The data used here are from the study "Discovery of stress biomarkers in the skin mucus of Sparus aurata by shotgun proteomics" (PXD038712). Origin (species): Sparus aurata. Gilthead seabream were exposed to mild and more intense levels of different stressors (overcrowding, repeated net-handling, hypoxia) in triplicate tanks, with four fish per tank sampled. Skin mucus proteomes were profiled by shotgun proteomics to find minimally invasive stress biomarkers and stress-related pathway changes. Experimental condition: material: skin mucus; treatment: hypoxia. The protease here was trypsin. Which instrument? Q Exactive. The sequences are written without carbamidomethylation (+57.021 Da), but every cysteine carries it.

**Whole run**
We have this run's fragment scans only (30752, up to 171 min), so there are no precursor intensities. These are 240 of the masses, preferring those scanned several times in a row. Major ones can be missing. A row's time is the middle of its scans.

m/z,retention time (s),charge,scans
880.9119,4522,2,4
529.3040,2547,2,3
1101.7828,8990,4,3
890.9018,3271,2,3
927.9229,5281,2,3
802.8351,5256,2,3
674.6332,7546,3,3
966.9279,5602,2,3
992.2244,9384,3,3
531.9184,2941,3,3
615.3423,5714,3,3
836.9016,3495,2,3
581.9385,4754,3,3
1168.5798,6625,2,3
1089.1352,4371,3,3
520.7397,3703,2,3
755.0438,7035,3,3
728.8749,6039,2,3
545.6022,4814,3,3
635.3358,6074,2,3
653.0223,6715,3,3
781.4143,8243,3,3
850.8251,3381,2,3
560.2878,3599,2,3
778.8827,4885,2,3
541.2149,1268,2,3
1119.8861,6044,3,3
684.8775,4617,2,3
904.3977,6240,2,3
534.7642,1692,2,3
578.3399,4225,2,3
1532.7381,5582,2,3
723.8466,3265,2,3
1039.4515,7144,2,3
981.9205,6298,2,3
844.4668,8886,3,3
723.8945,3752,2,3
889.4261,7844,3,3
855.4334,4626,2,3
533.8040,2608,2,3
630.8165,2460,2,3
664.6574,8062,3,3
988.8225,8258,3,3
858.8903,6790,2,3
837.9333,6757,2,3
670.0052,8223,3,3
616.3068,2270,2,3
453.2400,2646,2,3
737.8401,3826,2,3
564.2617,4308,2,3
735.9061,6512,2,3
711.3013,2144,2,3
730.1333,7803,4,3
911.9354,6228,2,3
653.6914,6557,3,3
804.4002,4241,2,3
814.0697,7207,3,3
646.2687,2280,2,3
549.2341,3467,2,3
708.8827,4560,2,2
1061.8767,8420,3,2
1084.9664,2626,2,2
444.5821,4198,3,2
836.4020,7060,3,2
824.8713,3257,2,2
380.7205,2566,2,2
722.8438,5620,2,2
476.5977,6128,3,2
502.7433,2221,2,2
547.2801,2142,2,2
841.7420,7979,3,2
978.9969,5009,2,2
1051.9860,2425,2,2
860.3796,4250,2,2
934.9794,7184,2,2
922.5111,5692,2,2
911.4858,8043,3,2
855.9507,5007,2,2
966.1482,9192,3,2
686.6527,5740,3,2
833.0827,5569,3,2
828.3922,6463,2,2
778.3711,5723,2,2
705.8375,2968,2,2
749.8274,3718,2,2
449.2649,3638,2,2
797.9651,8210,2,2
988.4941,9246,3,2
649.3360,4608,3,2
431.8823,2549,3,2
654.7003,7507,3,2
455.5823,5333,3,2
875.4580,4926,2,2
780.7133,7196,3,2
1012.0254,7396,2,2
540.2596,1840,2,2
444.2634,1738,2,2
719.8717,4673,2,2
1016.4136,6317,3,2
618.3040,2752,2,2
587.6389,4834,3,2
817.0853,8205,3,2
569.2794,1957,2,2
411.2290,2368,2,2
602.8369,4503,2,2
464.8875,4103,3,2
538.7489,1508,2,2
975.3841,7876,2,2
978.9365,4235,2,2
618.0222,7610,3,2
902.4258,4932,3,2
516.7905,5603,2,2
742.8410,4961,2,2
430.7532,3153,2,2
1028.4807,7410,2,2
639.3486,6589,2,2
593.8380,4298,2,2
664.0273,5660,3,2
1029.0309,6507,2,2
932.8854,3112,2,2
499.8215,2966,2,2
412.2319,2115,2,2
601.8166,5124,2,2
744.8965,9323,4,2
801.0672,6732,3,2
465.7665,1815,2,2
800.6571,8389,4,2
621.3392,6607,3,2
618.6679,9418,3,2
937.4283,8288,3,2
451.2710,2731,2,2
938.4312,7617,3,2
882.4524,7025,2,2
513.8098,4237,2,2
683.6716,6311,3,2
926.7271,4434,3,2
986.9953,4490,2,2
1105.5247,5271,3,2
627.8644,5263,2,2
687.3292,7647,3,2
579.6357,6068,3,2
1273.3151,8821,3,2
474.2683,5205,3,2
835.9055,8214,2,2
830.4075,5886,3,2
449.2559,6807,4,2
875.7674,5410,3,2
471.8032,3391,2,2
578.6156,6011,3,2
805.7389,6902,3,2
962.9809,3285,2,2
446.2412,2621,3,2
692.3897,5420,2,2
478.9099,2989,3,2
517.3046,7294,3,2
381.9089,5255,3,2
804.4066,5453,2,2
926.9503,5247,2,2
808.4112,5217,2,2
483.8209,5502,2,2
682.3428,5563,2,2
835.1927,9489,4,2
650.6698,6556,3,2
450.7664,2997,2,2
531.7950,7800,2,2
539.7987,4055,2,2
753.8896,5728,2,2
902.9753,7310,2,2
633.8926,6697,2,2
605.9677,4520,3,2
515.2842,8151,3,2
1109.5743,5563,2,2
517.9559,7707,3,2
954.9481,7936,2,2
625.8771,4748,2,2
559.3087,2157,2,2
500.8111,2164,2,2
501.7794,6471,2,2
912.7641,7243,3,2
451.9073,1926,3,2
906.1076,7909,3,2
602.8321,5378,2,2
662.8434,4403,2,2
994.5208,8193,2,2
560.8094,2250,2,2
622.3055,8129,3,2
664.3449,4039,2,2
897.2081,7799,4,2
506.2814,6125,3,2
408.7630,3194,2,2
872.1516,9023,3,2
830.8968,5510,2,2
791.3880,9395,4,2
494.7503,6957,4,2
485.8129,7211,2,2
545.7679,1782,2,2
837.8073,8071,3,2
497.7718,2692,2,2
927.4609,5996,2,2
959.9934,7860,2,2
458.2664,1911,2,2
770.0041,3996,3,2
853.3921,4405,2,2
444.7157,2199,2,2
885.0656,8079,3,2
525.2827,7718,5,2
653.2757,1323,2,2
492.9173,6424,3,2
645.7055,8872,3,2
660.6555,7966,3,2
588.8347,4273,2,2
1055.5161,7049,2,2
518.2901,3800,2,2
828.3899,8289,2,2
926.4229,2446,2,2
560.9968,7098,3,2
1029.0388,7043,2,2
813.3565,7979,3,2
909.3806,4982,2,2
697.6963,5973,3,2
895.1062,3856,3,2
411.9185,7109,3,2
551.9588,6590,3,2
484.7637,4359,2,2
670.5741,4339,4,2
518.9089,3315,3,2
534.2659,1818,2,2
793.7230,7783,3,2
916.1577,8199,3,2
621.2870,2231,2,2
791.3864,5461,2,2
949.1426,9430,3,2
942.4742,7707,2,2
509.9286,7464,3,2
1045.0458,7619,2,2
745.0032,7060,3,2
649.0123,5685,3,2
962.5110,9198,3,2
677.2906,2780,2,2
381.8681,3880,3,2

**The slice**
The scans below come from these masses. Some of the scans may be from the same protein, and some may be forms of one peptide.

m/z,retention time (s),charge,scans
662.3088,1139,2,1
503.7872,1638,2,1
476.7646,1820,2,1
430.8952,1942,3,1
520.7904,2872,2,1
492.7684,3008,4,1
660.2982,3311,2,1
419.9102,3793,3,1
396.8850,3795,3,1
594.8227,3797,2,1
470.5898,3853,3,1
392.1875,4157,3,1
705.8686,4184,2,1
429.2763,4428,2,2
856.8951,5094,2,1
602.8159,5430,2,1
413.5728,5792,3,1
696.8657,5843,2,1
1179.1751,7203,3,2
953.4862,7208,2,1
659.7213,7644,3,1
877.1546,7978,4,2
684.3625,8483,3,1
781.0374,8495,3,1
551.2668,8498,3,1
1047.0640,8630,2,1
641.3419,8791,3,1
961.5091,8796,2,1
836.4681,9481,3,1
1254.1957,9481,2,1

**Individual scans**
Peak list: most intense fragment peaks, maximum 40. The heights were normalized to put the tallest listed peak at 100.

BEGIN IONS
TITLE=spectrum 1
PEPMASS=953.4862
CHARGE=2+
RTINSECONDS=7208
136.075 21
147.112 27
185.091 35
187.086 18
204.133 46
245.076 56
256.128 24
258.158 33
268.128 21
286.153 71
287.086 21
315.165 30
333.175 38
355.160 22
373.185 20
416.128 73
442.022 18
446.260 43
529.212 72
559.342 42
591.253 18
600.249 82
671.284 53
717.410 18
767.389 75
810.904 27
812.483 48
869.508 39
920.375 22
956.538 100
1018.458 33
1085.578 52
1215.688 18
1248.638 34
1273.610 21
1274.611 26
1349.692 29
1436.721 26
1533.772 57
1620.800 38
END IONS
Candidate: VWSPSTYESGPGVLLEGK
Confidence in the match: 99%
Protein: Arpin (ARPIN, A0A671VWE3)
Peak annotations: y1+ = 147.112 | y2+ = 204.133 | y3+ = 333.175 | y4+ = 446.260 | y5+ = 559.342 | y8+ = 812.483 | y9+ = 869.508 | y10+ = 956.538 | y11+ = 1085.578 | y12+ = 1248.638 | y13+ = 1349.692 | y14+ = 1436.721 | y15+ = 1533.772 | y15++ = 767.389 | y16+ = 1620.800 | y16++ = 810.904 | b2+ = 286.153 | b3+ = 373.185 | y3-H2O+ = 315.165 | a2+ = 258.158 | internal-SP = 185.091 | imm(Y) = 136.075

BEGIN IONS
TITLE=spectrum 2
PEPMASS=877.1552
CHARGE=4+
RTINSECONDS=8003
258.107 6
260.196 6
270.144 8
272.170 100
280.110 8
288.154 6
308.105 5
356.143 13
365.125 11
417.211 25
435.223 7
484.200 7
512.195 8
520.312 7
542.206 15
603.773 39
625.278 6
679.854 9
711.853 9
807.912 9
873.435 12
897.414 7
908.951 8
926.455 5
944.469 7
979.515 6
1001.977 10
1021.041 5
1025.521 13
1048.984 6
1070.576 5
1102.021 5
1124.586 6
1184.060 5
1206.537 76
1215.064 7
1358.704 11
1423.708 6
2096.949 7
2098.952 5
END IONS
Candidate: CFGFITYSTPEEADAAMAANPHVVEGHDVELK
Confidence in the match: 99%
Protein: RRM domain-containing protein (A0A671Y6Y4)
Peak annotations: y2+ = 260.196 | y8+ = 926.455 | y9+ = 1025.521 | y10+ = 1124.586 | y12+ = 1358.704 | y12++ = 679.854 | y15++ = 807.912 | y16++ = 873.435 | y17++ = 908.951 | y18++ = 944.469 | y19++ = 1001.977 | y21++ = 1102.021 | y23++ = 1215.064 | b2+ = 308.105 | b3+ = 365.125 | b4+ = 512.195 | b5+ = 625.278 | a2+ = 280.110 | a4+ = 484.200 | internal-ADA = 258.107 | internal-PEE = 356.143 | internal-PEEAD = 542.206

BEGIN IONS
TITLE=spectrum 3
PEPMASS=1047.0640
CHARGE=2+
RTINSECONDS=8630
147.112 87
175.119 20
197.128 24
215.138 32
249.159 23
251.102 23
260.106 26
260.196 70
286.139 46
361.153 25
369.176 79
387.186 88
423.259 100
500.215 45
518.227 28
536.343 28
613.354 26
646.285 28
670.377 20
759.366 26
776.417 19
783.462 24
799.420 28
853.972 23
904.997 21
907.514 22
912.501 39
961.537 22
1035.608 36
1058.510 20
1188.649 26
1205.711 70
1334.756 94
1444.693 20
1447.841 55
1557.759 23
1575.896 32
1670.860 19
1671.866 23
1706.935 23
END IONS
Candidate: GDLTMQIEGLKEELIYLK
Confidence in the match: 99%
Protein: Keratin, type I cytoskeletal 13-like (LOC115575999, A0A671WD09) (or a close relative)
Peak annotations: y1+ = 147.112 | y2+ = 260.196 | y3+ = 423.259 | y4+ = 536.343 | y7+ = 907.514 | y8+ = 1035.608 | y10+ = 1205.711 | y11+ = 1334.756 | y12+ = 1447.841 | y13+ = 1575.896 | y14+ = 1706.935 | y14++ = 853.972 | b3+ = 286.139 | b4+ = 387.186 | b5+ = 518.227 | b6+ = 646.285 | b7+ = 759.366 | b10+ = 1058.510 | b13+ = 1444.693 | b15+ = 1670.860 | b4-H2O+ = 369.176 | b5-H2O+ = 500.215 | internal-LT-H2O = 197.128 | internal-LT = 215.138 | internal-MQ = 260.106 | internal-TMQ = 361.153 | b15+ iso1 = 1671.866

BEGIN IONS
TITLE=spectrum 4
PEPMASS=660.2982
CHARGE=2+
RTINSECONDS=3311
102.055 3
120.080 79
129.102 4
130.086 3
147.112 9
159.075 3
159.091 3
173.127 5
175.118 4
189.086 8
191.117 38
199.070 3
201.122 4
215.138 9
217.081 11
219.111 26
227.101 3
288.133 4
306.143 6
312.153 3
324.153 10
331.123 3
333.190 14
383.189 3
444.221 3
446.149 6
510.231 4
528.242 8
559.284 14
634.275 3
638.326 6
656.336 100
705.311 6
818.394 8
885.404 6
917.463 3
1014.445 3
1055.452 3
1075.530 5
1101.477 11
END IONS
Candidate: FASENDPPEWK
Confidence in the match: 99%
Protein: Ran-specific GTPase-activating protein (ranbp1, A0A671YKS9)
Peak annotations: y1+ = 147.112 | y2+ = 333.190 | y4+ = 559.284 | y5+ = 656.336 | y7+ = 885.404 | y8+ = 1014.445 | y9+ = 1101.477 | b2+ = 219.111 | b3+ = 306.143 | y1-H2O+ = 129.102 | y1-NH3+ = 130.086 | y3-H2O+ = 444.221 | y5-H2O+ = 638.326 | b3-H2O+ = 288.133 | a2+ = 191.117 | internal-AS = 159.075 | internal-SE-CO = 189.086 | internal-SE-H2O = 199.070 | internal-SE = 217.081 | internal-PE = 227.101 | internal-PPE = 324.153 | internal-SEN = 331.123 | internal-SEND = 446.149 | internal-PPEW = 510.231 | imm(E) = 102.055 | imm(F) = 120.080 | imm(W) = 159.091

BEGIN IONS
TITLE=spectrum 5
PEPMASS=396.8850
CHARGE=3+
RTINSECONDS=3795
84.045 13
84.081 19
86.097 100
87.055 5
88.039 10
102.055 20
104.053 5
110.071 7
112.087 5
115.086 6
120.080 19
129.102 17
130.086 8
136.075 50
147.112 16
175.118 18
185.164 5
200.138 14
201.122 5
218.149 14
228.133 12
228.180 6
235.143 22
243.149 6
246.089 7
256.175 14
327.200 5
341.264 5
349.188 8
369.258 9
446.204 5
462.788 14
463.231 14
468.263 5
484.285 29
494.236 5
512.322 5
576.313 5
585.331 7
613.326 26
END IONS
Candidate: RVLDELNMAK
Confidence in the match: 99%
Protein: Keratin, type I cytoskeletal 13-like (LOC115575999, A0A671WD09) (or a close relative)
Peak annotations: y1+ = 147.112 | y2+ = 218.149 | y3+ = 349.188 | y4+ = 463.231 | y5+ = 576.313 | b2+ = 256.175 | b3+ = 369.258 | b4+ = 484.285 | b5+ = 613.326 | y1-H2O+ = 129.102 | y1-NH3+ = 130.086 | y2-H2O+ = 200.138 | y2-NH3+ = 201.122 | y4-NH3+ = 446.204 | b2-NH3++ = 120.080 | a2+ = 228.180 | a3+ = 341.264 | a5+ = 585.331 | internal-LN = 228.133 | internal-NM = 246.089 | imm(E-H2O) = 84.045 | imm(K-NH3) = 84.081 | imm(L/I) = 86.097 | imm(N) = 87.055 | imm(D) = 88.039 | imm(E) = 102.055 | imm(M) = 104.053 | imm(R-NH3) = 112.087

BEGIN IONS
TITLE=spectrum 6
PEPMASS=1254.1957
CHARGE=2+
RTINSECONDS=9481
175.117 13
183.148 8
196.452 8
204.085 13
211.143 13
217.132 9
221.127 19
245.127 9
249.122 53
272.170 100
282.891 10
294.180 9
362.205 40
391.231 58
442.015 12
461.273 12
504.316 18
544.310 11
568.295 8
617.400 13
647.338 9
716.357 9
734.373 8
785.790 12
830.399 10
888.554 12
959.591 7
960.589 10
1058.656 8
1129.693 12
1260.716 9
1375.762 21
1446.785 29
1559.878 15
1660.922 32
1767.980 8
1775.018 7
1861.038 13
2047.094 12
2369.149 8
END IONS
Candidate: TFLVGESITLADMAVATAVLLPFK
Confidence in the match: 99%
Protein: Valine--tRNA ligase (VARS1, A0A671YKS2)
Peak annotations: y2+ = 294.180 | y3+ = 391.231 | y4+ = 504.316 | y5+ = 617.400 | y8+ = 888.554 | y9+ = 959.591 | y10+ = 1058.656 | y11+ = 1129.693 | y13+ = 1375.762 | y14+ = 1446.785 | y15+ = 1559.878 | y16+ = 1660.922 | y18+ = 1861.038 | y20+ = 2047.094 | b2+ = 249.122 | b3+ = 362.205 | b4+ = 461.273 | b6+ = 647.338 | b7+ = 734.373 | b7-H2O+ = 716.357 | a2+ = 221.127 | internal-LP-CO = 183.148 | internal-LP = 211.143 | internal-PF-CO = 217.132 | internal-PF = 245.127

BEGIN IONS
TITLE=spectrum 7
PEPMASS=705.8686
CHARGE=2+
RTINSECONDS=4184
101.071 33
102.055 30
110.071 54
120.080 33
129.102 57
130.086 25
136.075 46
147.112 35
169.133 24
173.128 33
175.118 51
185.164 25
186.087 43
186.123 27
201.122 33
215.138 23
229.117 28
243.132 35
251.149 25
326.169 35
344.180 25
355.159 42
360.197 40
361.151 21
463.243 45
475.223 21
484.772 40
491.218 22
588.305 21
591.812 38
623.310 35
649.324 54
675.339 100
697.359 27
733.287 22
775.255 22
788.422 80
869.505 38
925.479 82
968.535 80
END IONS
Candidate: LN[Deamidated]GSIHLSIDNAR
Confidence in the match: 99%
Protein: Keratin, type I cytoskeletal 13-like (LOC115575999, A0A671WD09) (or a close relative)
Peak annotations: y1+ = 175.118 | y3+ = 360.197 | y4+ = 475.223 | y5+ = 588.305 | y6+ = 675.339 | y7+ = 788.422 | y8+ = 925.479 | y8++ = 463.243 | y11++ = 591.812 | y12++ = 649.324 | b2+ = 229.117 | b6+ = 623.310 | b4-H2O+ = 355.159 | a2+ = 201.122 | parent-NH3++ = 697.359 | internal-NA = 186.087 | internal-IH = 251.149 | imm(H) = 110.071

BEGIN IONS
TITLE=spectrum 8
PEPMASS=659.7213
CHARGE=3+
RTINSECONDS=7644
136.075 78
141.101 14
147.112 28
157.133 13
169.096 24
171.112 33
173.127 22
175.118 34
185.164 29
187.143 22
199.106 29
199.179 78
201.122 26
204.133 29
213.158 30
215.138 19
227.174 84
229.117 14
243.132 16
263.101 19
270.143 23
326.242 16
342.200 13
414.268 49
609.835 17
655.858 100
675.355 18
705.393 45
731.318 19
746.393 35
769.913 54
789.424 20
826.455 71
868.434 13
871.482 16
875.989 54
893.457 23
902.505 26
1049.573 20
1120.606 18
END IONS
Candidate: LLVLEVPGVSENRPSVLR
Confidence in the match: 90%
Protein: RNA helicase (MOV10, A0A671X2L5)
Peak annotations: y1+ = 175.118 | y12++ = 655.858 | y13++ = 705.393 | y14++ = 769.913 | y15++ = 826.455 | y16++ = 875.989 | b2+ = 227.174 | b3+ = 326.242 | a2+ = 199.179 | internal-LV-CO = 185.164 | internal-EV-CO = 201.122 | internal-LV = 213.158 | internal-LE-CO = 215.138 | internal-EV = 229.117 | internal-LE = 243.132 | internal-VLE = 342.200
Probable co-eluting peptide: TPAFLNNFPLGK, 2+, precursor 659.86. Ions: y1+ = 147.112 | b2+ = 199.106 | y2+ = 204.133 | b3+ = 270.143 | y4+ = 414.268 | y7+ = 789.424 | y8+ = 902.505 | y9+ = 1049.573 | y10+ = 1120.606

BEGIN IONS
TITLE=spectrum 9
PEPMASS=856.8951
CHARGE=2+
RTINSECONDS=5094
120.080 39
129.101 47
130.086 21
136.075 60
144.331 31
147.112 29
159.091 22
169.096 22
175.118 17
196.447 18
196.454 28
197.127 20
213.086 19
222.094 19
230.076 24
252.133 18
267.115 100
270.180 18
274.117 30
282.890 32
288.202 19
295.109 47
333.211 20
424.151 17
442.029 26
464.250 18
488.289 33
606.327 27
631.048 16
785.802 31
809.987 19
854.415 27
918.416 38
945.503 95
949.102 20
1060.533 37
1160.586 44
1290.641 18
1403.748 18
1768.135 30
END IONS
Candidate: MYETQDPEIAAMSVK
Confidence in the match: 99%
Protein: Protein C10 (C12orf57, A0A671XPB2)
Peak annotations: y1+ = 147.112 | y3+ = 333.211 | y4+ = 464.250 | y6+ = 606.327 | y9+ = 945.503 | y10+ = 1060.533 | b2+ = 295.109 | b3+ = 424.151 | y1-H2O+ = 129.101 | y1-NH3+ = 130.086 | a2+ = 267.115 | imm(Y) = 136.075

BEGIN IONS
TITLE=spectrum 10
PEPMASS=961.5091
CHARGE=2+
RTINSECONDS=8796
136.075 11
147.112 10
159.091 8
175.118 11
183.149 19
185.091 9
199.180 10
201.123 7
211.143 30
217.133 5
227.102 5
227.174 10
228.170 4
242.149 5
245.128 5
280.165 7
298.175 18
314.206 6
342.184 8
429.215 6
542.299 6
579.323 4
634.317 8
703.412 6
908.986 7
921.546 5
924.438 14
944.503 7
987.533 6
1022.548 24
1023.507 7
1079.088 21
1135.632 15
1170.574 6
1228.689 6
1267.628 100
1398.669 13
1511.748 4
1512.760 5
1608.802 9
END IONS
Candidate: LLSPLMPFVSEELYQR
Confidence in the match: 99%
Protein: Valine--tRNA ligase (VARS1, A0A671YKS2)
Peak annotations: y1+ = 175.118 | y4+ = 579.323 | y7+ = 924.438 | y8+ = 1023.507 | y9+ = 1170.574 | y10+ = 1267.628 | y10++ = 634.317 | y11+ = 1398.669 | y12+ = 1511.748 | y13+ = 1608.802 | b2+ = 227.174 | b3+ = 314.206 | a2+ = 199.180 | internal-PL-CO = 183.149 | internal-SP = 185.091 | internal-LS = 201.123 | internal-PL = 211.143 | internal-PF-CO = 217.133 | internal-PF = 245.128 | internal-LSP-H2O = 280.165 | internal-LSP = 298.175 | internal-PLM = 342.184 | internal-SPLM = 429.215 | imm(Y) = 136.075 | y12+ iso1 = 1512.760

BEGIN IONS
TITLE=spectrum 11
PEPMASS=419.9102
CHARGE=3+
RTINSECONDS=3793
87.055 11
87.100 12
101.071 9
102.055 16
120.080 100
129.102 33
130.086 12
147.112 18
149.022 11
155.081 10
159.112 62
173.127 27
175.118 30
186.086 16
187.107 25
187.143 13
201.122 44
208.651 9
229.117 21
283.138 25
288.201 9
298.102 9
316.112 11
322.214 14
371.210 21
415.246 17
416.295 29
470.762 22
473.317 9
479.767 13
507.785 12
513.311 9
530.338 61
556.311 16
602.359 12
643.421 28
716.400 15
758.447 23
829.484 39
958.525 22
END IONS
Candidate: LSVEADIGGLKR
Confidence in the match: 98%
Protein: Keratin, type I cytoskeletal 13-like (LOC115575999, A0A671WD09) (or a close relative)
Peak annotations: y1+ = 175.118 | y3+ = 416.295 | y3++ = 208.651 | y4+ = 473.317 | y5+ = 530.338 | y6+ = 643.421 | y6++ = 322.214 | y7+ = 758.447 | y8+ = 829.484 | y8++ = 415.246 | y9+ = 958.525 | y9++ = 479.767 | b2+ = 201.122 | y5-NH3+ = 513.311 | y9-H2O++ = 470.762 | a2+ = 173.127 | internal-SV-CO = 159.112 | internal-SV = 187.107 | internal-VE = 229.117 | internal-EAD-H2O = 298.102 | internal-EAD = 316.112 | imm(E) = 102.055

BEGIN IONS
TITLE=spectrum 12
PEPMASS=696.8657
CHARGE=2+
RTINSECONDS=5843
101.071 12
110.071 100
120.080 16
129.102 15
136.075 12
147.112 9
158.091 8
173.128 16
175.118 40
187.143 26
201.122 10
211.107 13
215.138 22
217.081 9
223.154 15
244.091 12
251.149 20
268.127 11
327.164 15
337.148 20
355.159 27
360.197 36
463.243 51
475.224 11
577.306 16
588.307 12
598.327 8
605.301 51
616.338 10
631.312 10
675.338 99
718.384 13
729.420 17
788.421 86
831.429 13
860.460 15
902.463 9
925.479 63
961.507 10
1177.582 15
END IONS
Compared with scan 7, this peptide measures about 18.01 Da lighter. Shared peaks include that scan's y1+, y3+, y4+, y5+, y6+, y7+, y8+ and y8++. Shifted by that mass: scan 7's b2+ to 211.107, b6+ to 605.301.
Candidate: LN[Ammonia-loss]GSIHLSIDNAR
Confidence in the match: 75%
Could also be: something else (confidence 25%)
Protein: Keratin, type I cytoskeletal 13-like (LOC115575999, A0A671WD09) (or a close relative), if the peptide is right
Peak annotations: y1+ = 175.118 | y3+ = 360.197 | y4+ = 475.224 | y5+ = 588.307 | y6+ = 675.338 | y7+ = 788.421 | y8+ = 925.479 | y8++ = 463.243 | b2+ = 211.107 | b3+ = 268.127 | b4+ = 355.159 | b6+ = 605.301 | b7+ = 718.384 | y1-NH3+ = 158.091 | y12-H2O++ = 631.312 | b4-H2O+ = 337.148 | a4+ = 327.164 | a6+ = 577.306 | internal-SI-CO = 173.128 | internal-SI = 201.122 | internal-IH-CO = 223.154 | internal-IH = 251.149 | imm(H) = 110.071

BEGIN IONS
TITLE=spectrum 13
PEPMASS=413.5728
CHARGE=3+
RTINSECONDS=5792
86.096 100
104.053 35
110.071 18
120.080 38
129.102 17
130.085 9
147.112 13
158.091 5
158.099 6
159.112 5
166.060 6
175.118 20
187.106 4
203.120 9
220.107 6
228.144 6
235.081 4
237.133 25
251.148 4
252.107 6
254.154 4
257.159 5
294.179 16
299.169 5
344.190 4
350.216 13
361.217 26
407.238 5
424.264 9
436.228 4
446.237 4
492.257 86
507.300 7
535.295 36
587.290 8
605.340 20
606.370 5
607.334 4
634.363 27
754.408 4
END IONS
Candidate: VHIGQVIMSVR
Confidence in the match: 99%
Protein: Ribosomal protein L10 (RPL10L, A0A671XXB7)
Peak annotations: y1+ = 175.118 | y3+ = 361.217 | y4+ = 492.257 | y5+ = 605.340 | b2+ = 237.133 | b3+ = 350.216 | b4+ = 407.238 | b5+ = 535.295 | b6+ = 634.363 | y1-NH3+ = 158.091 | y2-NH3+ = 257.159 | y3-NH3+ = 344.190 | a5+ = 507.300 | a6+ = 606.370 | internal-SV-CO = 159.112 | internal-SV = 187.106 | internal-HI = 251.148 | internal-IGQ = 299.169 | internal-HIGQ = 436.228 | imm(L/I) = 86.096 | imm(M) = 104.053 | imm(H) = 110.071

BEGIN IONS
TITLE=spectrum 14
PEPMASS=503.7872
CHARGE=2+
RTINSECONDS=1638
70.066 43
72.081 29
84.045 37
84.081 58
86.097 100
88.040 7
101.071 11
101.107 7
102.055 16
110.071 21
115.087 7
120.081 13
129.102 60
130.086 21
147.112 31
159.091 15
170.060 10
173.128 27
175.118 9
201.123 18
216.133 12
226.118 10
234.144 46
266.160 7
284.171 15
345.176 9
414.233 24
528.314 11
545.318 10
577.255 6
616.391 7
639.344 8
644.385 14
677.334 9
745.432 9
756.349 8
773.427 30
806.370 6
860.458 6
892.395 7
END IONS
Candidate: IRQFVESK
Confidence in the match: 99%
Protein: Keratin, type I cytoskeletal 13-like (LOC115575999, A0A671WD09) (or a close relative)
Peak annotations: y1+ = 147.112 | y2+ = 234.144 | b4+ = 545.318 | b5+ = 644.385 | b6+ = 773.427 | b7+ = 860.458 | y1-H2O+ = 129.102 | y1-NH3+ = 130.086 | y2-H2O+ = 216.133 | y3-H2O+ = 345.176 | a5+ = 616.391 | a6+ = 745.432 | imm(V) = 72.081 | imm(E-H2O) = 84.045 | imm(K-NH3) = 84.081 | imm(L/I) = 86.097 | imm(Q) = 101.071 | imm(K) = 101.107 | imm(E) = 102.055 | imm(F) = 120.081

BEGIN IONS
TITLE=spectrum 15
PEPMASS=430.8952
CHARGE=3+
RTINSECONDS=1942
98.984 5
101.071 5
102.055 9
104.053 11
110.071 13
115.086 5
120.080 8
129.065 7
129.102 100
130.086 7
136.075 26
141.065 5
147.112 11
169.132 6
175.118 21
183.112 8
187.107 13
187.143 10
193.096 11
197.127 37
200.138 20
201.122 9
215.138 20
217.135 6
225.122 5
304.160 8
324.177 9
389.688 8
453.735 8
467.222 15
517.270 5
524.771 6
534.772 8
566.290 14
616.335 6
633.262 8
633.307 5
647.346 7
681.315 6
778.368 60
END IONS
Candidate: ELAAKPDVYER
Confidence in the match: 99%
Protein: DNA replication licensing factor MCM4 (MCM4, A0A671UPS9)
Peak annotations: y1+ = 175.118 | y2+ = 304.160 | y3+ = 467.222 | y4+ = 566.290 | y5+ = 681.315 | y6+ = 778.368 | y6++ = 389.688 | y7++ = 453.735 | y9++ = 524.771 | b2-H2O+ = 225.122 | a1+ = 102.055 | a2+ = 215.138 | imm(Y) = 136.075

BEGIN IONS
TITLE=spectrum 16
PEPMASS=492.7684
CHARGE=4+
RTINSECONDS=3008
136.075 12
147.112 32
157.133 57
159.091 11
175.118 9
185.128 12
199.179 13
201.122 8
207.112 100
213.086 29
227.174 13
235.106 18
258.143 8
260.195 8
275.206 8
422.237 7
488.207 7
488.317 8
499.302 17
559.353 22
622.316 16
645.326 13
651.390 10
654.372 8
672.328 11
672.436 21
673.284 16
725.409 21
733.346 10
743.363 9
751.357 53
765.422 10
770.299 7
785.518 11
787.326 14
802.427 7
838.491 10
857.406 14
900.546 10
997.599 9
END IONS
Candidate: AISREDANNPDILANVKK
Confidence in the match: 99%
Protein: RRM domain-containing protein (A0A671Y6Y4)
Peak annotations: y1+ = 147.112 | y2+ = 275.206 | y4+ = 488.317 | y5+ = 559.353 | y6+ = 672.436 | y7+ = 785.518 | y8+ = 900.546 | y9+ = 997.599 | y9++ = 499.302 | b2+ = 185.128 | b6+ = 672.328 | b7+ = 743.363 | b8+ = 857.406 | a2+ = 157.133 | internal-SRED = 488.207

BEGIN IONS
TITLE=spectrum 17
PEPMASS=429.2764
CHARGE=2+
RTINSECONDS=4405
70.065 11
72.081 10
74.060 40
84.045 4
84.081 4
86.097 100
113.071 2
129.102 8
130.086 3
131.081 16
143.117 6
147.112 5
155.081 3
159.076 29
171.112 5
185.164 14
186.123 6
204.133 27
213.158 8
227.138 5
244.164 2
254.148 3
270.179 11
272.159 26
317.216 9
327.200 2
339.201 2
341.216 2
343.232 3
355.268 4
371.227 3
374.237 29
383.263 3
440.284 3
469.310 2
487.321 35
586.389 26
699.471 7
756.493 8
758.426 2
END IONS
Candidate: ATVVLNIK
Confidence in the match: 80%
Could also be: something else (confidence 20%)
Protein: Protocadherin 7 (PCDH7, A0A671W591), if the peptide is right
Peak annotations: y1+ = 147.112 | y3+ = 374.237 | y4+ = 487.321 | y4++ = 244.164 | y5+ = 586.389 | y6++ = 343.232 | b3+ = 272.159 | b4+ = 371.227 | y1-H2O+ = 129.102 | y1-NH3+ = 130.086 | y4-H2O+ = 469.310 | b2-H2O+ = 155.081 | b3-H2O+ = 254.148 | internal-VL-CO = 185.164 | internal-VL = 213.158 | internal-VLN = 327.200 | internal-LNI = 341.216 | internal-VLNI = 440.284 | imm(V) = 72.081 | imm(T) = 74.060 | imm(K-NH3) = 84.081 | imm(L/I) = 86.097

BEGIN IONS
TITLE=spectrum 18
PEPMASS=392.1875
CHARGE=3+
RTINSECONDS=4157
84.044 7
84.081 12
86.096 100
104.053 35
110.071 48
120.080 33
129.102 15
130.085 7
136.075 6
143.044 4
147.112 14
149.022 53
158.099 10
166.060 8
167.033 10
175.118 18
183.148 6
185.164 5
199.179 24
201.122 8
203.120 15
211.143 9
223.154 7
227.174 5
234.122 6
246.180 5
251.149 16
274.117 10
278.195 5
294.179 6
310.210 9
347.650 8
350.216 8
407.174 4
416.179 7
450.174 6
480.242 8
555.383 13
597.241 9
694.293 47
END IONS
Candidate: MVLHPFCDR
Confidence in the match: 99%
Protein: Valine--tRNA ligase (VARS1, A0A671YKS2)
Peak annotations: y1+ = 175.118 | y3+ = 450.174 | y4+ = 597.241 | y5+ = 694.293 | y5++ = 347.650 | y6++ = 416.179 | y6-H2O++ = 407.174 | a2+ = 203.120 | internal-LH-CO = 223.154 | internal-LH = 251.149 | internal-VLH = 350.216 | imm(L/I) = 86.096 | imm(M) = 104.053 | imm(H) = 110.071 | imm(F) = 120.080

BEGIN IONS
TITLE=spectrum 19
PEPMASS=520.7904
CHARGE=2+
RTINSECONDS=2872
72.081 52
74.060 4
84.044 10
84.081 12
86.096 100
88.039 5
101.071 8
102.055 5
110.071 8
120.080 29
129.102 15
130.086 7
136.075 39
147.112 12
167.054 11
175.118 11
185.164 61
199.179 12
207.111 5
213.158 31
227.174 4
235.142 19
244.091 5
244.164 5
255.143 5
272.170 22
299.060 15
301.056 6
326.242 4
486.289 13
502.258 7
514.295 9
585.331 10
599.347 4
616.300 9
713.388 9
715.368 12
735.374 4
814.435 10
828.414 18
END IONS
Candidate: VLDQALEPR
Confidence in the match: 99%
Protein: Valine--tRNA ligase (VARS1, A0A671YKS2)
Peak annotations: y1+ = 175.118 | y2+ = 272.170 | y4+ = 514.295 | y5+ = 585.331 | y6+ = 713.388 | y7+ = 828.414 | b2+ = 213.158 | y2-NH3+ = 255.143 | a2+ = 185.164 | internal-DQ = 244.091 | imm(V) = 72.081 | imm(E-H2O) = 84.044 | imm(L/I) = 86.096 | imm(D) = 88.039 | imm(Q) = 101.071 | imm(E) = 102.055

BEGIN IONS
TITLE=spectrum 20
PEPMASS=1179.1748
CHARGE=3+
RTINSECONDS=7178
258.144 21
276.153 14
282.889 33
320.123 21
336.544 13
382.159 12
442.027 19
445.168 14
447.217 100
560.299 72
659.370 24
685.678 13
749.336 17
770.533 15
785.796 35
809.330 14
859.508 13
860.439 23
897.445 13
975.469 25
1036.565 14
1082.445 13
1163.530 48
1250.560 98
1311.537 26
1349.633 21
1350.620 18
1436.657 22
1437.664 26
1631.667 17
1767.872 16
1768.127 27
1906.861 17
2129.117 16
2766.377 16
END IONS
Candidate: ISSASMGGGGGGYGGGGYSASMSYSVSGMDNSVIGNEK
Confidence in the match: 90%
Protein: Keratin, type I cytoskeletal 13-like (LOC115575999, A0A671WD09) (or a close relative)
Peak annotations: y2+ = 276.153 | y4+ = 447.217 | y5+ = 560.299 | y6+ = 659.370 | y8+ = 860.439 | y9+ = 975.469 | y11+ = 1163.530 | y12+ = 1250.560 | y13+ = 1349.633 | y14+ = 1436.657 | b13+ = 1082.445 | b20+ = 1631.667 | y2-H2O+ = 258.144 | y14+ iso1 = 1437.664

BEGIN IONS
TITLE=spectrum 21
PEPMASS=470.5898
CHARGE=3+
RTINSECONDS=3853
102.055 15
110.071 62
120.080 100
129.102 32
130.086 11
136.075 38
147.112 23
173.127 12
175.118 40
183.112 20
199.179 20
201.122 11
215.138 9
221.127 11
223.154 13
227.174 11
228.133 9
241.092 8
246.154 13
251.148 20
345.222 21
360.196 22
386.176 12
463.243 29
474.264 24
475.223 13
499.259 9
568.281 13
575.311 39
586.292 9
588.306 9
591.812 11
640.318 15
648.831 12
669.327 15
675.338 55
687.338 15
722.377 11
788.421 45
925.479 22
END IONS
Compared with scan 7, the neutral mass is about 0.98 Da lighter. The peaks in common include that scan's y3+, y4+, y5+, y6+, y7+, y8+, y8++ and y11++. Shifted by that mass, divided by the ion's charge: scan 7's y12++ to 648.831.
Candidate: LNGSIHLSIDNAR
Confidence in the match: 99%
Protein: Keratin, type I cytoskeletal 13-like (LOC115575999, A0A671WD09) (or a close relative)
Peak annotations: y1+ = 175.118 | y2+ = 246.154 | y3+ = 360.196 | y4+ = 475.223 | y5+ = 588.306 | y6+ = 675.338 | y7+ = 788.421 | y8+ = 925.479 | y8++ = 463.243 | y11++ = 591.812 | y12++ = 648.831 | b2+ = 228.133 | y12-NH3++ = 640.318 | internal-SI-CO = 173.127 | internal-SI-H2O = 183.112 | internal-SI = 201.122 | internal-IH-CO = 223.154 | internal-IH = 251.148 | imm(H) = 110.071
Probable co-eluting peptide: NRDLSTFTEVAR, 3+, precursor 470.24. Ions: y3+ = 345.222 | b3+ = 386.176 | y4+ = 474.264 | b4+ = 499.259 | y5+ = 575.311 | b5+ = 586.292 | b6+ = 687.338 | y6+ = 722.377

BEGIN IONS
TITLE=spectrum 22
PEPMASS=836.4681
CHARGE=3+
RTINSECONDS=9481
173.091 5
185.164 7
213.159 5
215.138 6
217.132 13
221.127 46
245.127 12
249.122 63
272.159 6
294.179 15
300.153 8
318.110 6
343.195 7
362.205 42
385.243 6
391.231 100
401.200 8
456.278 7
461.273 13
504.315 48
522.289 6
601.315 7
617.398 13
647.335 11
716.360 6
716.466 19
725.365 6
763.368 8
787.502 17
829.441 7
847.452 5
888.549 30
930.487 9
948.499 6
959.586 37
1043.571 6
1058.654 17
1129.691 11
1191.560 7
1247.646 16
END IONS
Same neutral mass as scan 6, in a different charge state and at about the same time. Shared peaks include that scan's y2+, y3+, y4+, y5+, y8+, y9+, y10+ and y11+.
Candidate: TFLVGESITLADMAVATAVLLPFK
Confidence in the match: 99%
Protein: Valine--tRNA ligase (VARS1, A0A671YKS2)
Peak annotations: y2+ = 294.179 | y3+ = 391.231 | y4+ = 504.315 | y5+ = 617.398 | y6+ = 716.466 | y7+ = 787.502 | y8+ = 888.549 | y9+ = 959.586 | y10+ = 1058.654 | y11+ = 1129.691 | b2+ = 249.122 | b3+ = 362.205 | b4+ = 461.273 | b6+ = 647.335 | b8+ = 847.452 | b9+ = 948.499 | b12+ = 1247.646 | b7-H2O+ = 716.360 | b8-H2O+ = 829.441 | b9-H2O+ = 930.487 | b10-H2O+ = 1043.571 | a2+ = 221.127 | internal-AT = 173.091 | internal-LV-CO = 185.164 | internal-LV = 213.159 | internal-IT = 215.138 | internal-PF-CO = 217.132 | internal-PF = 245.127 | internal-VAT = 272.159 | internal-LAD = 300.153 | internal-ADM = 318.110 | internal-AVAT = 343.195 | internal-TAVL = 385.243 | internal-TLAD = 401.200

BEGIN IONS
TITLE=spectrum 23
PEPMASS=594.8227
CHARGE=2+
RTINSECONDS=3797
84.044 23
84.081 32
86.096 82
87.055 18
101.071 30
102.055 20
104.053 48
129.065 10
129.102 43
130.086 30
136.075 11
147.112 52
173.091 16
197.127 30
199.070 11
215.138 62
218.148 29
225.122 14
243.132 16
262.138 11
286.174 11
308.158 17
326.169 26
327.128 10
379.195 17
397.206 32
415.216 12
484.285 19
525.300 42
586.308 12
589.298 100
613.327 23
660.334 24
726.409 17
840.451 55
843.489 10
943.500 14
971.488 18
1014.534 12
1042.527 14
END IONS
Same neutral mass as scan 5, at another charge and at about the same time. Recurring here: scan 5's b4+, b5+, y1+ and y2+.
Candidate: RVLDELNMAK
Confidence in the match: 99%
Protein: Keratin, type I cytoskeletal 13-like (LOC115575999, A0A671WD09) (or a close relative)
Peak annotations: y1+ = 147.112 | y2+ = 218.148 | b4+ = 484.285 | b5+ = 613.327 | b6+ = 726.409 | b7+ = 840.451 | b8+ = 971.488 | b9+ = 1042.527 | y1-H2O+ = 129.102 | y1-NH3+ = 130.086 | a8+ = 943.500 | a9+ = 1014.534 | parent-NH3++ = 586.308 | imm(E-H2O) = 84.044 | imm(K-NH3) = 84.081 | imm(L/I) = 86.096 | imm(N) = 87.055 | imm(E) = 102.055 | imm(M) = 104.053

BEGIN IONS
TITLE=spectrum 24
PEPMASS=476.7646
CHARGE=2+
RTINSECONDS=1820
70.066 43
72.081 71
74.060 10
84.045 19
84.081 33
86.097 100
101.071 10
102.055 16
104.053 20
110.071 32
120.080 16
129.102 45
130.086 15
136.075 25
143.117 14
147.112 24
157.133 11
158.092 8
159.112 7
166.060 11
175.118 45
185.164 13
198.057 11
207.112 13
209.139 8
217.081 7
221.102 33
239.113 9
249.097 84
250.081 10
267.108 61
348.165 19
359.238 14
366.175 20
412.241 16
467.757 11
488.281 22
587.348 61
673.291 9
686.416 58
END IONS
Candidate: EHVVEALR
Confidence in the match: 99%
Protein: Ribosomal protein L10 (RPL10L, A0A671XXB7)
Peak annotations: y1+ = 175.118 | y3+ = 359.238 | y4+ = 488.281 | y5+ = 587.348 | y6+ = 686.416 | y7++ = 412.241 | b2+ = 267.108 | b3+ = 366.175 | y1-NH3+ = 158.092 | b2-H2O+ = 249.097 | b3-H2O+ = 348.165 | a1+ = 102.055 | a2+ = 239.113 | parent-H2O++ = 467.757 | imm(V) = 72.081 | imm(E-H2O) = 84.045 | imm(L/I) = 86.097 | imm(H) = 110.071

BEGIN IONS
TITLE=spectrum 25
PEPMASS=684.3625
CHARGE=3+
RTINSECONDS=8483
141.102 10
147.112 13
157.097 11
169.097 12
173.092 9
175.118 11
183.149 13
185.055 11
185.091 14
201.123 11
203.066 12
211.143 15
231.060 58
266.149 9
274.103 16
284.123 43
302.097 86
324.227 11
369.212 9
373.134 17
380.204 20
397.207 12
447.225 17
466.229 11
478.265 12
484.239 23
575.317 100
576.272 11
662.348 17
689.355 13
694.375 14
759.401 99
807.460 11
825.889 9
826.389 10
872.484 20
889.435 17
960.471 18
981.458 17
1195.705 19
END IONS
Candidate: DDAAPADLSPILLPSPPAYK
Confidence in the match: 99%
Protein: Transketolase (TKTL2, A0A671UQV0)
Peak annotations: y1+ = 147.112 | y4+ = 478.265 | y5+ = 575.317 | y6+ = 662.348 | y7+ = 759.401 | y7++ = 380.204 | y8+ = 872.484 | y11+ = 1195.705 | b2+ = 231.060 | b3+ = 302.097 | b4+ = 373.134 | a2+ = 203.066 | a3+ = 274.103 | internal-AP-CO = 141.102 | internal-SP-CO = 157.097 | internal-AP = 169.097 | internal-PI-CO = 183.149 | internal-SP = 185.091 | internal-LS = 201.123 | internal-PI = 211.143 | internal-PPA = 266.149 | internal-PAD = 284.123 | internal-PIL = 324.227 | internal-PADL = 397.207 | internal-PADLS = 484.239

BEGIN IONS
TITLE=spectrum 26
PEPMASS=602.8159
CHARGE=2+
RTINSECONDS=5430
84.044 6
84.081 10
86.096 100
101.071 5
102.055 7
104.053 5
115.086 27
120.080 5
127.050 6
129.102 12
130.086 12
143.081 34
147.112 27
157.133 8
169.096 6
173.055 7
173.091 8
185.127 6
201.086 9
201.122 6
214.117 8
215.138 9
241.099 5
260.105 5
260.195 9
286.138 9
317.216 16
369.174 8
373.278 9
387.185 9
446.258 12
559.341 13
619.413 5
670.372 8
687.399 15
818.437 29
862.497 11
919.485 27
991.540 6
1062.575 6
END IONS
Compared with scan 3, this peptide measures about 888.50 Da lighter. Recurring here: that scan's b3+, b4+, y1+ and y2+. Shifted by that mass: that scan's y10+ to 317.216 (y3+ here), y11+ to 446.258 (y4+ here), y12+ to 559.341 (y5+ here), y13+ to 687.399 (y6+ here), y14+ to 818.437 (y7+ here).
Candidate: GDLTMQIEGLK
Confidence in the match: 99%
Protein: Keratin, type I cytoskeletal 13-like (LOC115575999, A0A671WD09) (or a close relative)
Peak annotations: y1+ = 147.112 | y2+ = 260.195 | y3+ = 317.216 | y4+ = 446.258 | y5+ = 559.341 | y6+ = 687.399 | y7+ = 818.437 | y8+ = 919.485 | b2+ = 173.055 | b3+ = 286.138 | b4+ = 387.185 | y1-H2O+ = 129.102 | y1-NH3+ = 130.086 | y6-NH3+ = 670.372 | b4-H2O+ = 369.174 | internal-LT = 215.138 | internal-MQ = 260.105 | imm(E-H2O) = 84.044 | imm(K-NH3) = 84.081 | imm(L/I) = 86.096 | imm(Q) = 101.071 | imm(E) = 102.055 | imm(M) = 104.053
Probable co-eluting peptide: AAAENEFVLLK, 2+, precursor 602.83. Ions: b2+ = 143.081 | b3+ = 214.117 | y3+ = 373.278 | y5+ = 619.413 | y7+ = 862.497 | y8+ = 991.540 | y9+ = 1062.575

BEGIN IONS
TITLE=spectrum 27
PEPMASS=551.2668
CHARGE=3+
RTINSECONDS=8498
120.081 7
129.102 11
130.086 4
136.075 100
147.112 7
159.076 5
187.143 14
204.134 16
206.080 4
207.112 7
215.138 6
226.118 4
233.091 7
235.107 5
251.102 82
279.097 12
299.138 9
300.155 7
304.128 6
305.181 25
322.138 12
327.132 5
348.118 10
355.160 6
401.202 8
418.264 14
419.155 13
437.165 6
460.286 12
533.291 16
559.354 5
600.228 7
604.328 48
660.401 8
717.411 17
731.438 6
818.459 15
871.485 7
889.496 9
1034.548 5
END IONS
Candidate: DYSAYYATIADITGK
Confidence in the match: 99%
Protein: Keratin, type I cytoskeletal 13-like (LOC115575999, A0A671WD09) (or a close relative)
Peak annotations: y1+ = 147.112 | y2+ = 204.134 | y3+ = 305.181 | y4+ = 418.264 | y5+ = 533.291 | y6+ = 604.328 | y7+ = 717.411 | y8+ = 818.459 | y9+ = 889.496 | b2+ = 279.097 | b4+ = 437.165 | b5+ = 600.228 | y1-H2O+ = 129.102 | y1-NH3+ = 130.086 | y9-H2O+ = 871.485 | y10-H2O+ = 1034.548 | b3-H2O+ = 348.118 | b4-H2O+ = 419.155 | a2+ = 251.102 | internal-SA = 159.076 | internal-TI-CO = 187.143 | internal-AY-CO = 207.112 | internal-TI = 215.138 | internal-AY = 235.107 | internal-YY-CO = 299.138 | internal-IAD = 300.155 | internal-YSA-H2O = 304.128 | internal-YSA = 322.138 | internal-YY = 327.132 | internal-TIAD = 401.202 | imm(Y) = 136.075
Probable co-eluting peptide: YSPQEIAMATVTALR, 3+, precursor 550.96. Ions: y4+ = 460.286 | y5+ = 559.354 | y6+ = 660.401 | y7+ = 731.438

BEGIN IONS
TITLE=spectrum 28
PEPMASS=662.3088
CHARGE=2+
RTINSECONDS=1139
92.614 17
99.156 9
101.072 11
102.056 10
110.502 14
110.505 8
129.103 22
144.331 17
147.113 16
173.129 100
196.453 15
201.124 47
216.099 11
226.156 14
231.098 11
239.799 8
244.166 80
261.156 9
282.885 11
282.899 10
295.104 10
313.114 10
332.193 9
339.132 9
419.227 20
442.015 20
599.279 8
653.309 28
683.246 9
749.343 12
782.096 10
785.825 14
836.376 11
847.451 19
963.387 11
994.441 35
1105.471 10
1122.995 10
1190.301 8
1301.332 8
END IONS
Candidate: SLEGTSNTDSANK
Confidence in the match: 90%
Protein: Ran-specific GTPase-activating protein (ranbp1, A0A671YKS9)
Peak annotations: y1+ = 147.113 | y2+ = 261.156 | y3+ = 332.193 | y4+ = 419.227 | y7+ = 749.343 | y8+ = 836.376 | y10+ = 994.441 | b2+ = 201.124 | y1-H2O+ = 129.103 | y11-H2O+ = 1105.471 | a2+ = 173.129 | internal-NT = 216.099 | imm(E) = 102.056

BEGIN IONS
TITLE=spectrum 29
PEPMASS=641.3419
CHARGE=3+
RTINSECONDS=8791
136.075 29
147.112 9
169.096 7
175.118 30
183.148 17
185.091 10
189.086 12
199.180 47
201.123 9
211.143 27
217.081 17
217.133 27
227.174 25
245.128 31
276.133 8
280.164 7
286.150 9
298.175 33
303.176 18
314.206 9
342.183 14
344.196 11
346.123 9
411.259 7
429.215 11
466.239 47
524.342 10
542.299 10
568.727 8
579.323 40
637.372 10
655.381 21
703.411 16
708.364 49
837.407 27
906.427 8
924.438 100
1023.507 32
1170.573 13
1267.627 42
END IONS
Same neutral mass as scan 10, at another charge and at about the same time. Recurring here: that scan's b2+, b3+, y1+, y4+, y7+, y8+, y9+ and y10+.
Candidate: LLSPLMPFVSEELYQR
Confidence in the match: 99%
Protein: Valine--tRNA ligase (VARS1, A0A671YKS2)
Peak annotations: y1+ = 175.118 | y2+ = 303.176 | y3+ = 466.239 | y4+ = 579.323 | y5+ = 708.364 | y6+ = 837.407 | y7+ = 924.438 | y8+ = 1023.507 | y9+ = 1170.573 | y10+ = 1267.627 | b2+ = 227.174 | b3+ = 314.206 | b4+ = 411.259 | b5+ = 524.342 | b6+ = 655.381 | y2-NH3+ = 286.150 | y7-H2O+ = 906.427 | b6-H2O+ = 637.372 | a2+ = 199.180 | internal-PL-CO = 183.148 | internal-SP = 185.091 | internal-SE-CO = 189.086 | internal-LS = 201.123 | internal-PL = 211.143 | internal-SE = 217.081 | internal-PF-CO = 217.133 | internal-PF = 245.128 | internal-LSP-H2O = 280.164 | internal-LSP = 298.175 | internal-PLM = 342.183 | internal-PFV = 344.196 | internal-SEE = 346.123 | internal-SPLM = 429.215 | imm(Y) = 136.075

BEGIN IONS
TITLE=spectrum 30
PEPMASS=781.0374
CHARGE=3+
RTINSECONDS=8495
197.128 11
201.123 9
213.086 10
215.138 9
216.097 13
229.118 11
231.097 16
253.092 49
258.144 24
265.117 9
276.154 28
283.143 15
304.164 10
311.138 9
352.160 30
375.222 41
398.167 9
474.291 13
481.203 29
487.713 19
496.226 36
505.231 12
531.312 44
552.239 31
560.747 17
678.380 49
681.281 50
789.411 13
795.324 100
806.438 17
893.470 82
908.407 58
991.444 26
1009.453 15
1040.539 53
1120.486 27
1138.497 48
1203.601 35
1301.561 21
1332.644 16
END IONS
Candidate: DHVEAENLTEYFSQFGVVEK
Confidence in the match: 99%
Protein: RRM domain-containing protein (A0A671Y6Y4)
Peak annotations: y2+ = 276.154 | y3+ = 375.222 | y4+ = 474.291 | y5+ = 531.312 | y6+ = 678.380 | y7+ = 806.438 | y8+ = 893.470 | y9+ = 1040.539 | y10+ = 1203.601 | y11+ = 1332.644 | b2+ = 253.092 | b3+ = 352.160 | b4+ = 481.203 | b5+ = 552.239 | b6+ = 681.281 | b7+ = 795.324 | b7++ = 398.167 | b8+ = 908.407 | b9+ = 1009.453 | b9++ = 505.231 | b10+ = 1138.497 | b11+ = 1301.561 | y2-H2O+ = 258.144 | y7-NH3+ = 789.411 | b9-H2O+ = 991.444 | b9-H2O++ = 496.226 | b10-H2O+ = 1120.486 | b10-H2O++ = 560.747 | internal-LT-H2O = 197.128 | internal-VE-CO = 201.123 | internal-TE-H2O = 213.086 | internal-LT = 215.138 | internal-SQ = 216.097 | internal-VE = 229.118 | internal-TE = 231.097 | internal-YF-CO = 283.143 | internal-FGV = 304.164 | internal-YF = 311.138

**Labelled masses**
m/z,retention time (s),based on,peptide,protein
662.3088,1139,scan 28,SLEGTSNTDSANK,ranbp1
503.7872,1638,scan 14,IRQFVESK,"Keratin, type I cytoskeletal 13-like (A0A671WD09) (or a close relative)"
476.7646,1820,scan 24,EHVVEALR,RPL10L
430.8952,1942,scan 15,ELAAKPDVYER,MCM4
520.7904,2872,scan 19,VLDQALEPR,VARS1
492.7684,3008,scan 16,AISREDANNPDILANVKK,RRM domain-containing protein (A0A671Y6Y4)
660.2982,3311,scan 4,FASENDPPEWK,ranbp1
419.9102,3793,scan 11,LSVEADIGGLKR,"Keratin, type I cytoskeletal 13-like (A0A671WD09) (or a close relative)"
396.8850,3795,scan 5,RVLDELNMAK,"Keratin, type I cytoskeletal 13-like (A0A671WD09) (or a close relative)"
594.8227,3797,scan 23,RVLDELNMAK,"Keratin, type I cytoskeletal 13-like (A0A671WD09) (or a close relative)"
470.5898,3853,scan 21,LNGSIHLSIDNAR,"Keratin, type I cytoskeletal 13-like (A0A671WD09) (or a close relative)"
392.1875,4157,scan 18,MVLHPFCDR,VARS1
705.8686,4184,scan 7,LN[Deamidated]GSIHLSIDNAR,"Keratin, type I cytoskeletal 13-like (A0A671WD09) (or a close relative)"
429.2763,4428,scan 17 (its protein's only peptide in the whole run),ATVVLNIK (uncertain),"PCDH7, if the peptide is right (rests on one peptide)"
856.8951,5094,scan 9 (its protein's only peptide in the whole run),MYETQDPEIAAMSVK,C12orf57 (rests on one peptide)
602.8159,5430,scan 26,GDLTMQIEGLK,"Keratin, type I cytoskeletal 13-like (A0A671WD09) (or a close relative)"
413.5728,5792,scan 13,VHIGQVIMSVR,RPL10L
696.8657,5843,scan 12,LN[Ammonia-loss]GSIHLSIDNAR (uncertain),"Keratin, type I cytoskeletal 13-like (A0A671WD09) (or a close relative), if the peptide is right"
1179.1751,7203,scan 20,ISSASMGGGGGGYGGGGYSASMSYSVSGMDNSVIGNEK,"Keratin, type I cytoskeletal 13-like (A0A671WD09) (or a close relative)"
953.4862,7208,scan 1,VWSPSTYESGPGVLLEGK,ARPIN
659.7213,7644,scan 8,LLVLEVPGVSENRPSVLR,MOV10
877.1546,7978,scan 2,CFGFITYSTPEEADAAMAANPHVVEGHDVELK,RRM domain-containing protein (A0A671Y6Y4)
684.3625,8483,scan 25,DDAAPADLSPILLPSPPAYK,TKTL2
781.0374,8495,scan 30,DHVEAENLTEYFSQFGVVEK,RRM domain-containing protein (A0A671Y6Y4)
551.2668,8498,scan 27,DYSAYYATIADITGK,"Keratin, type I cytoskeletal 13-like (A0A671WD09) (or a close relative)"
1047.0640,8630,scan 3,GDLTMQIEGLKEELIYLK,"Keratin, type I cytoskeletal 13-like (A0A671WD09) (or a close relative)"
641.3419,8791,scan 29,LLSPLMPFVSEELYQR,VARS1
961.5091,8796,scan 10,LLSPLMPFVSEELYQR,VARS1
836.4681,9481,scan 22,TFLVGESITLADMAVATAVLLPFK,VARS1
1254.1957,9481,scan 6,TFLVGESITLADMAVATAVLLPFK,VARS1

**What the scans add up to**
- Scans 2, 16 and 30: 3 peptides of RRM domain-containing protein (A0A671Y6Y4). These scans cover residues 48-79, 81-98 and 106-125 of its 244 residues.
- Scans 3, 5, 7, 11, 14, 20, 21, 23, 26 and 27: 8 peptides of Keratin, type I cytoskeletal 13-like (LOC115575999, A0A671WD09). These scans cover residues 50-87, 118-125, 132-146, 153-165 and 183-221 of its 444 residues. Scan 12 may belong here too.
- Scans 4 and 28: 2 peptides of Ran-specific GTPase-activating protein (ranbp1, A0A671YKS9). These scans cover residues 54-64 and 161-173 of its 213 residues.
- Scans 6, 10, 18, 19, 22 and 29: 4 peptides of Valine--tRNA ligase (VARS1, A0A671YKS2). These scans cover residues 133-165, 570-578 and 1071-1086 of its 1277 residues.
- Scans 13 and 24: 2 peptides of Ribosomal protein L10 (RPL10L, A0A671XXB7). These scans cover residues 129-139 and 146-153 of its 215 residues.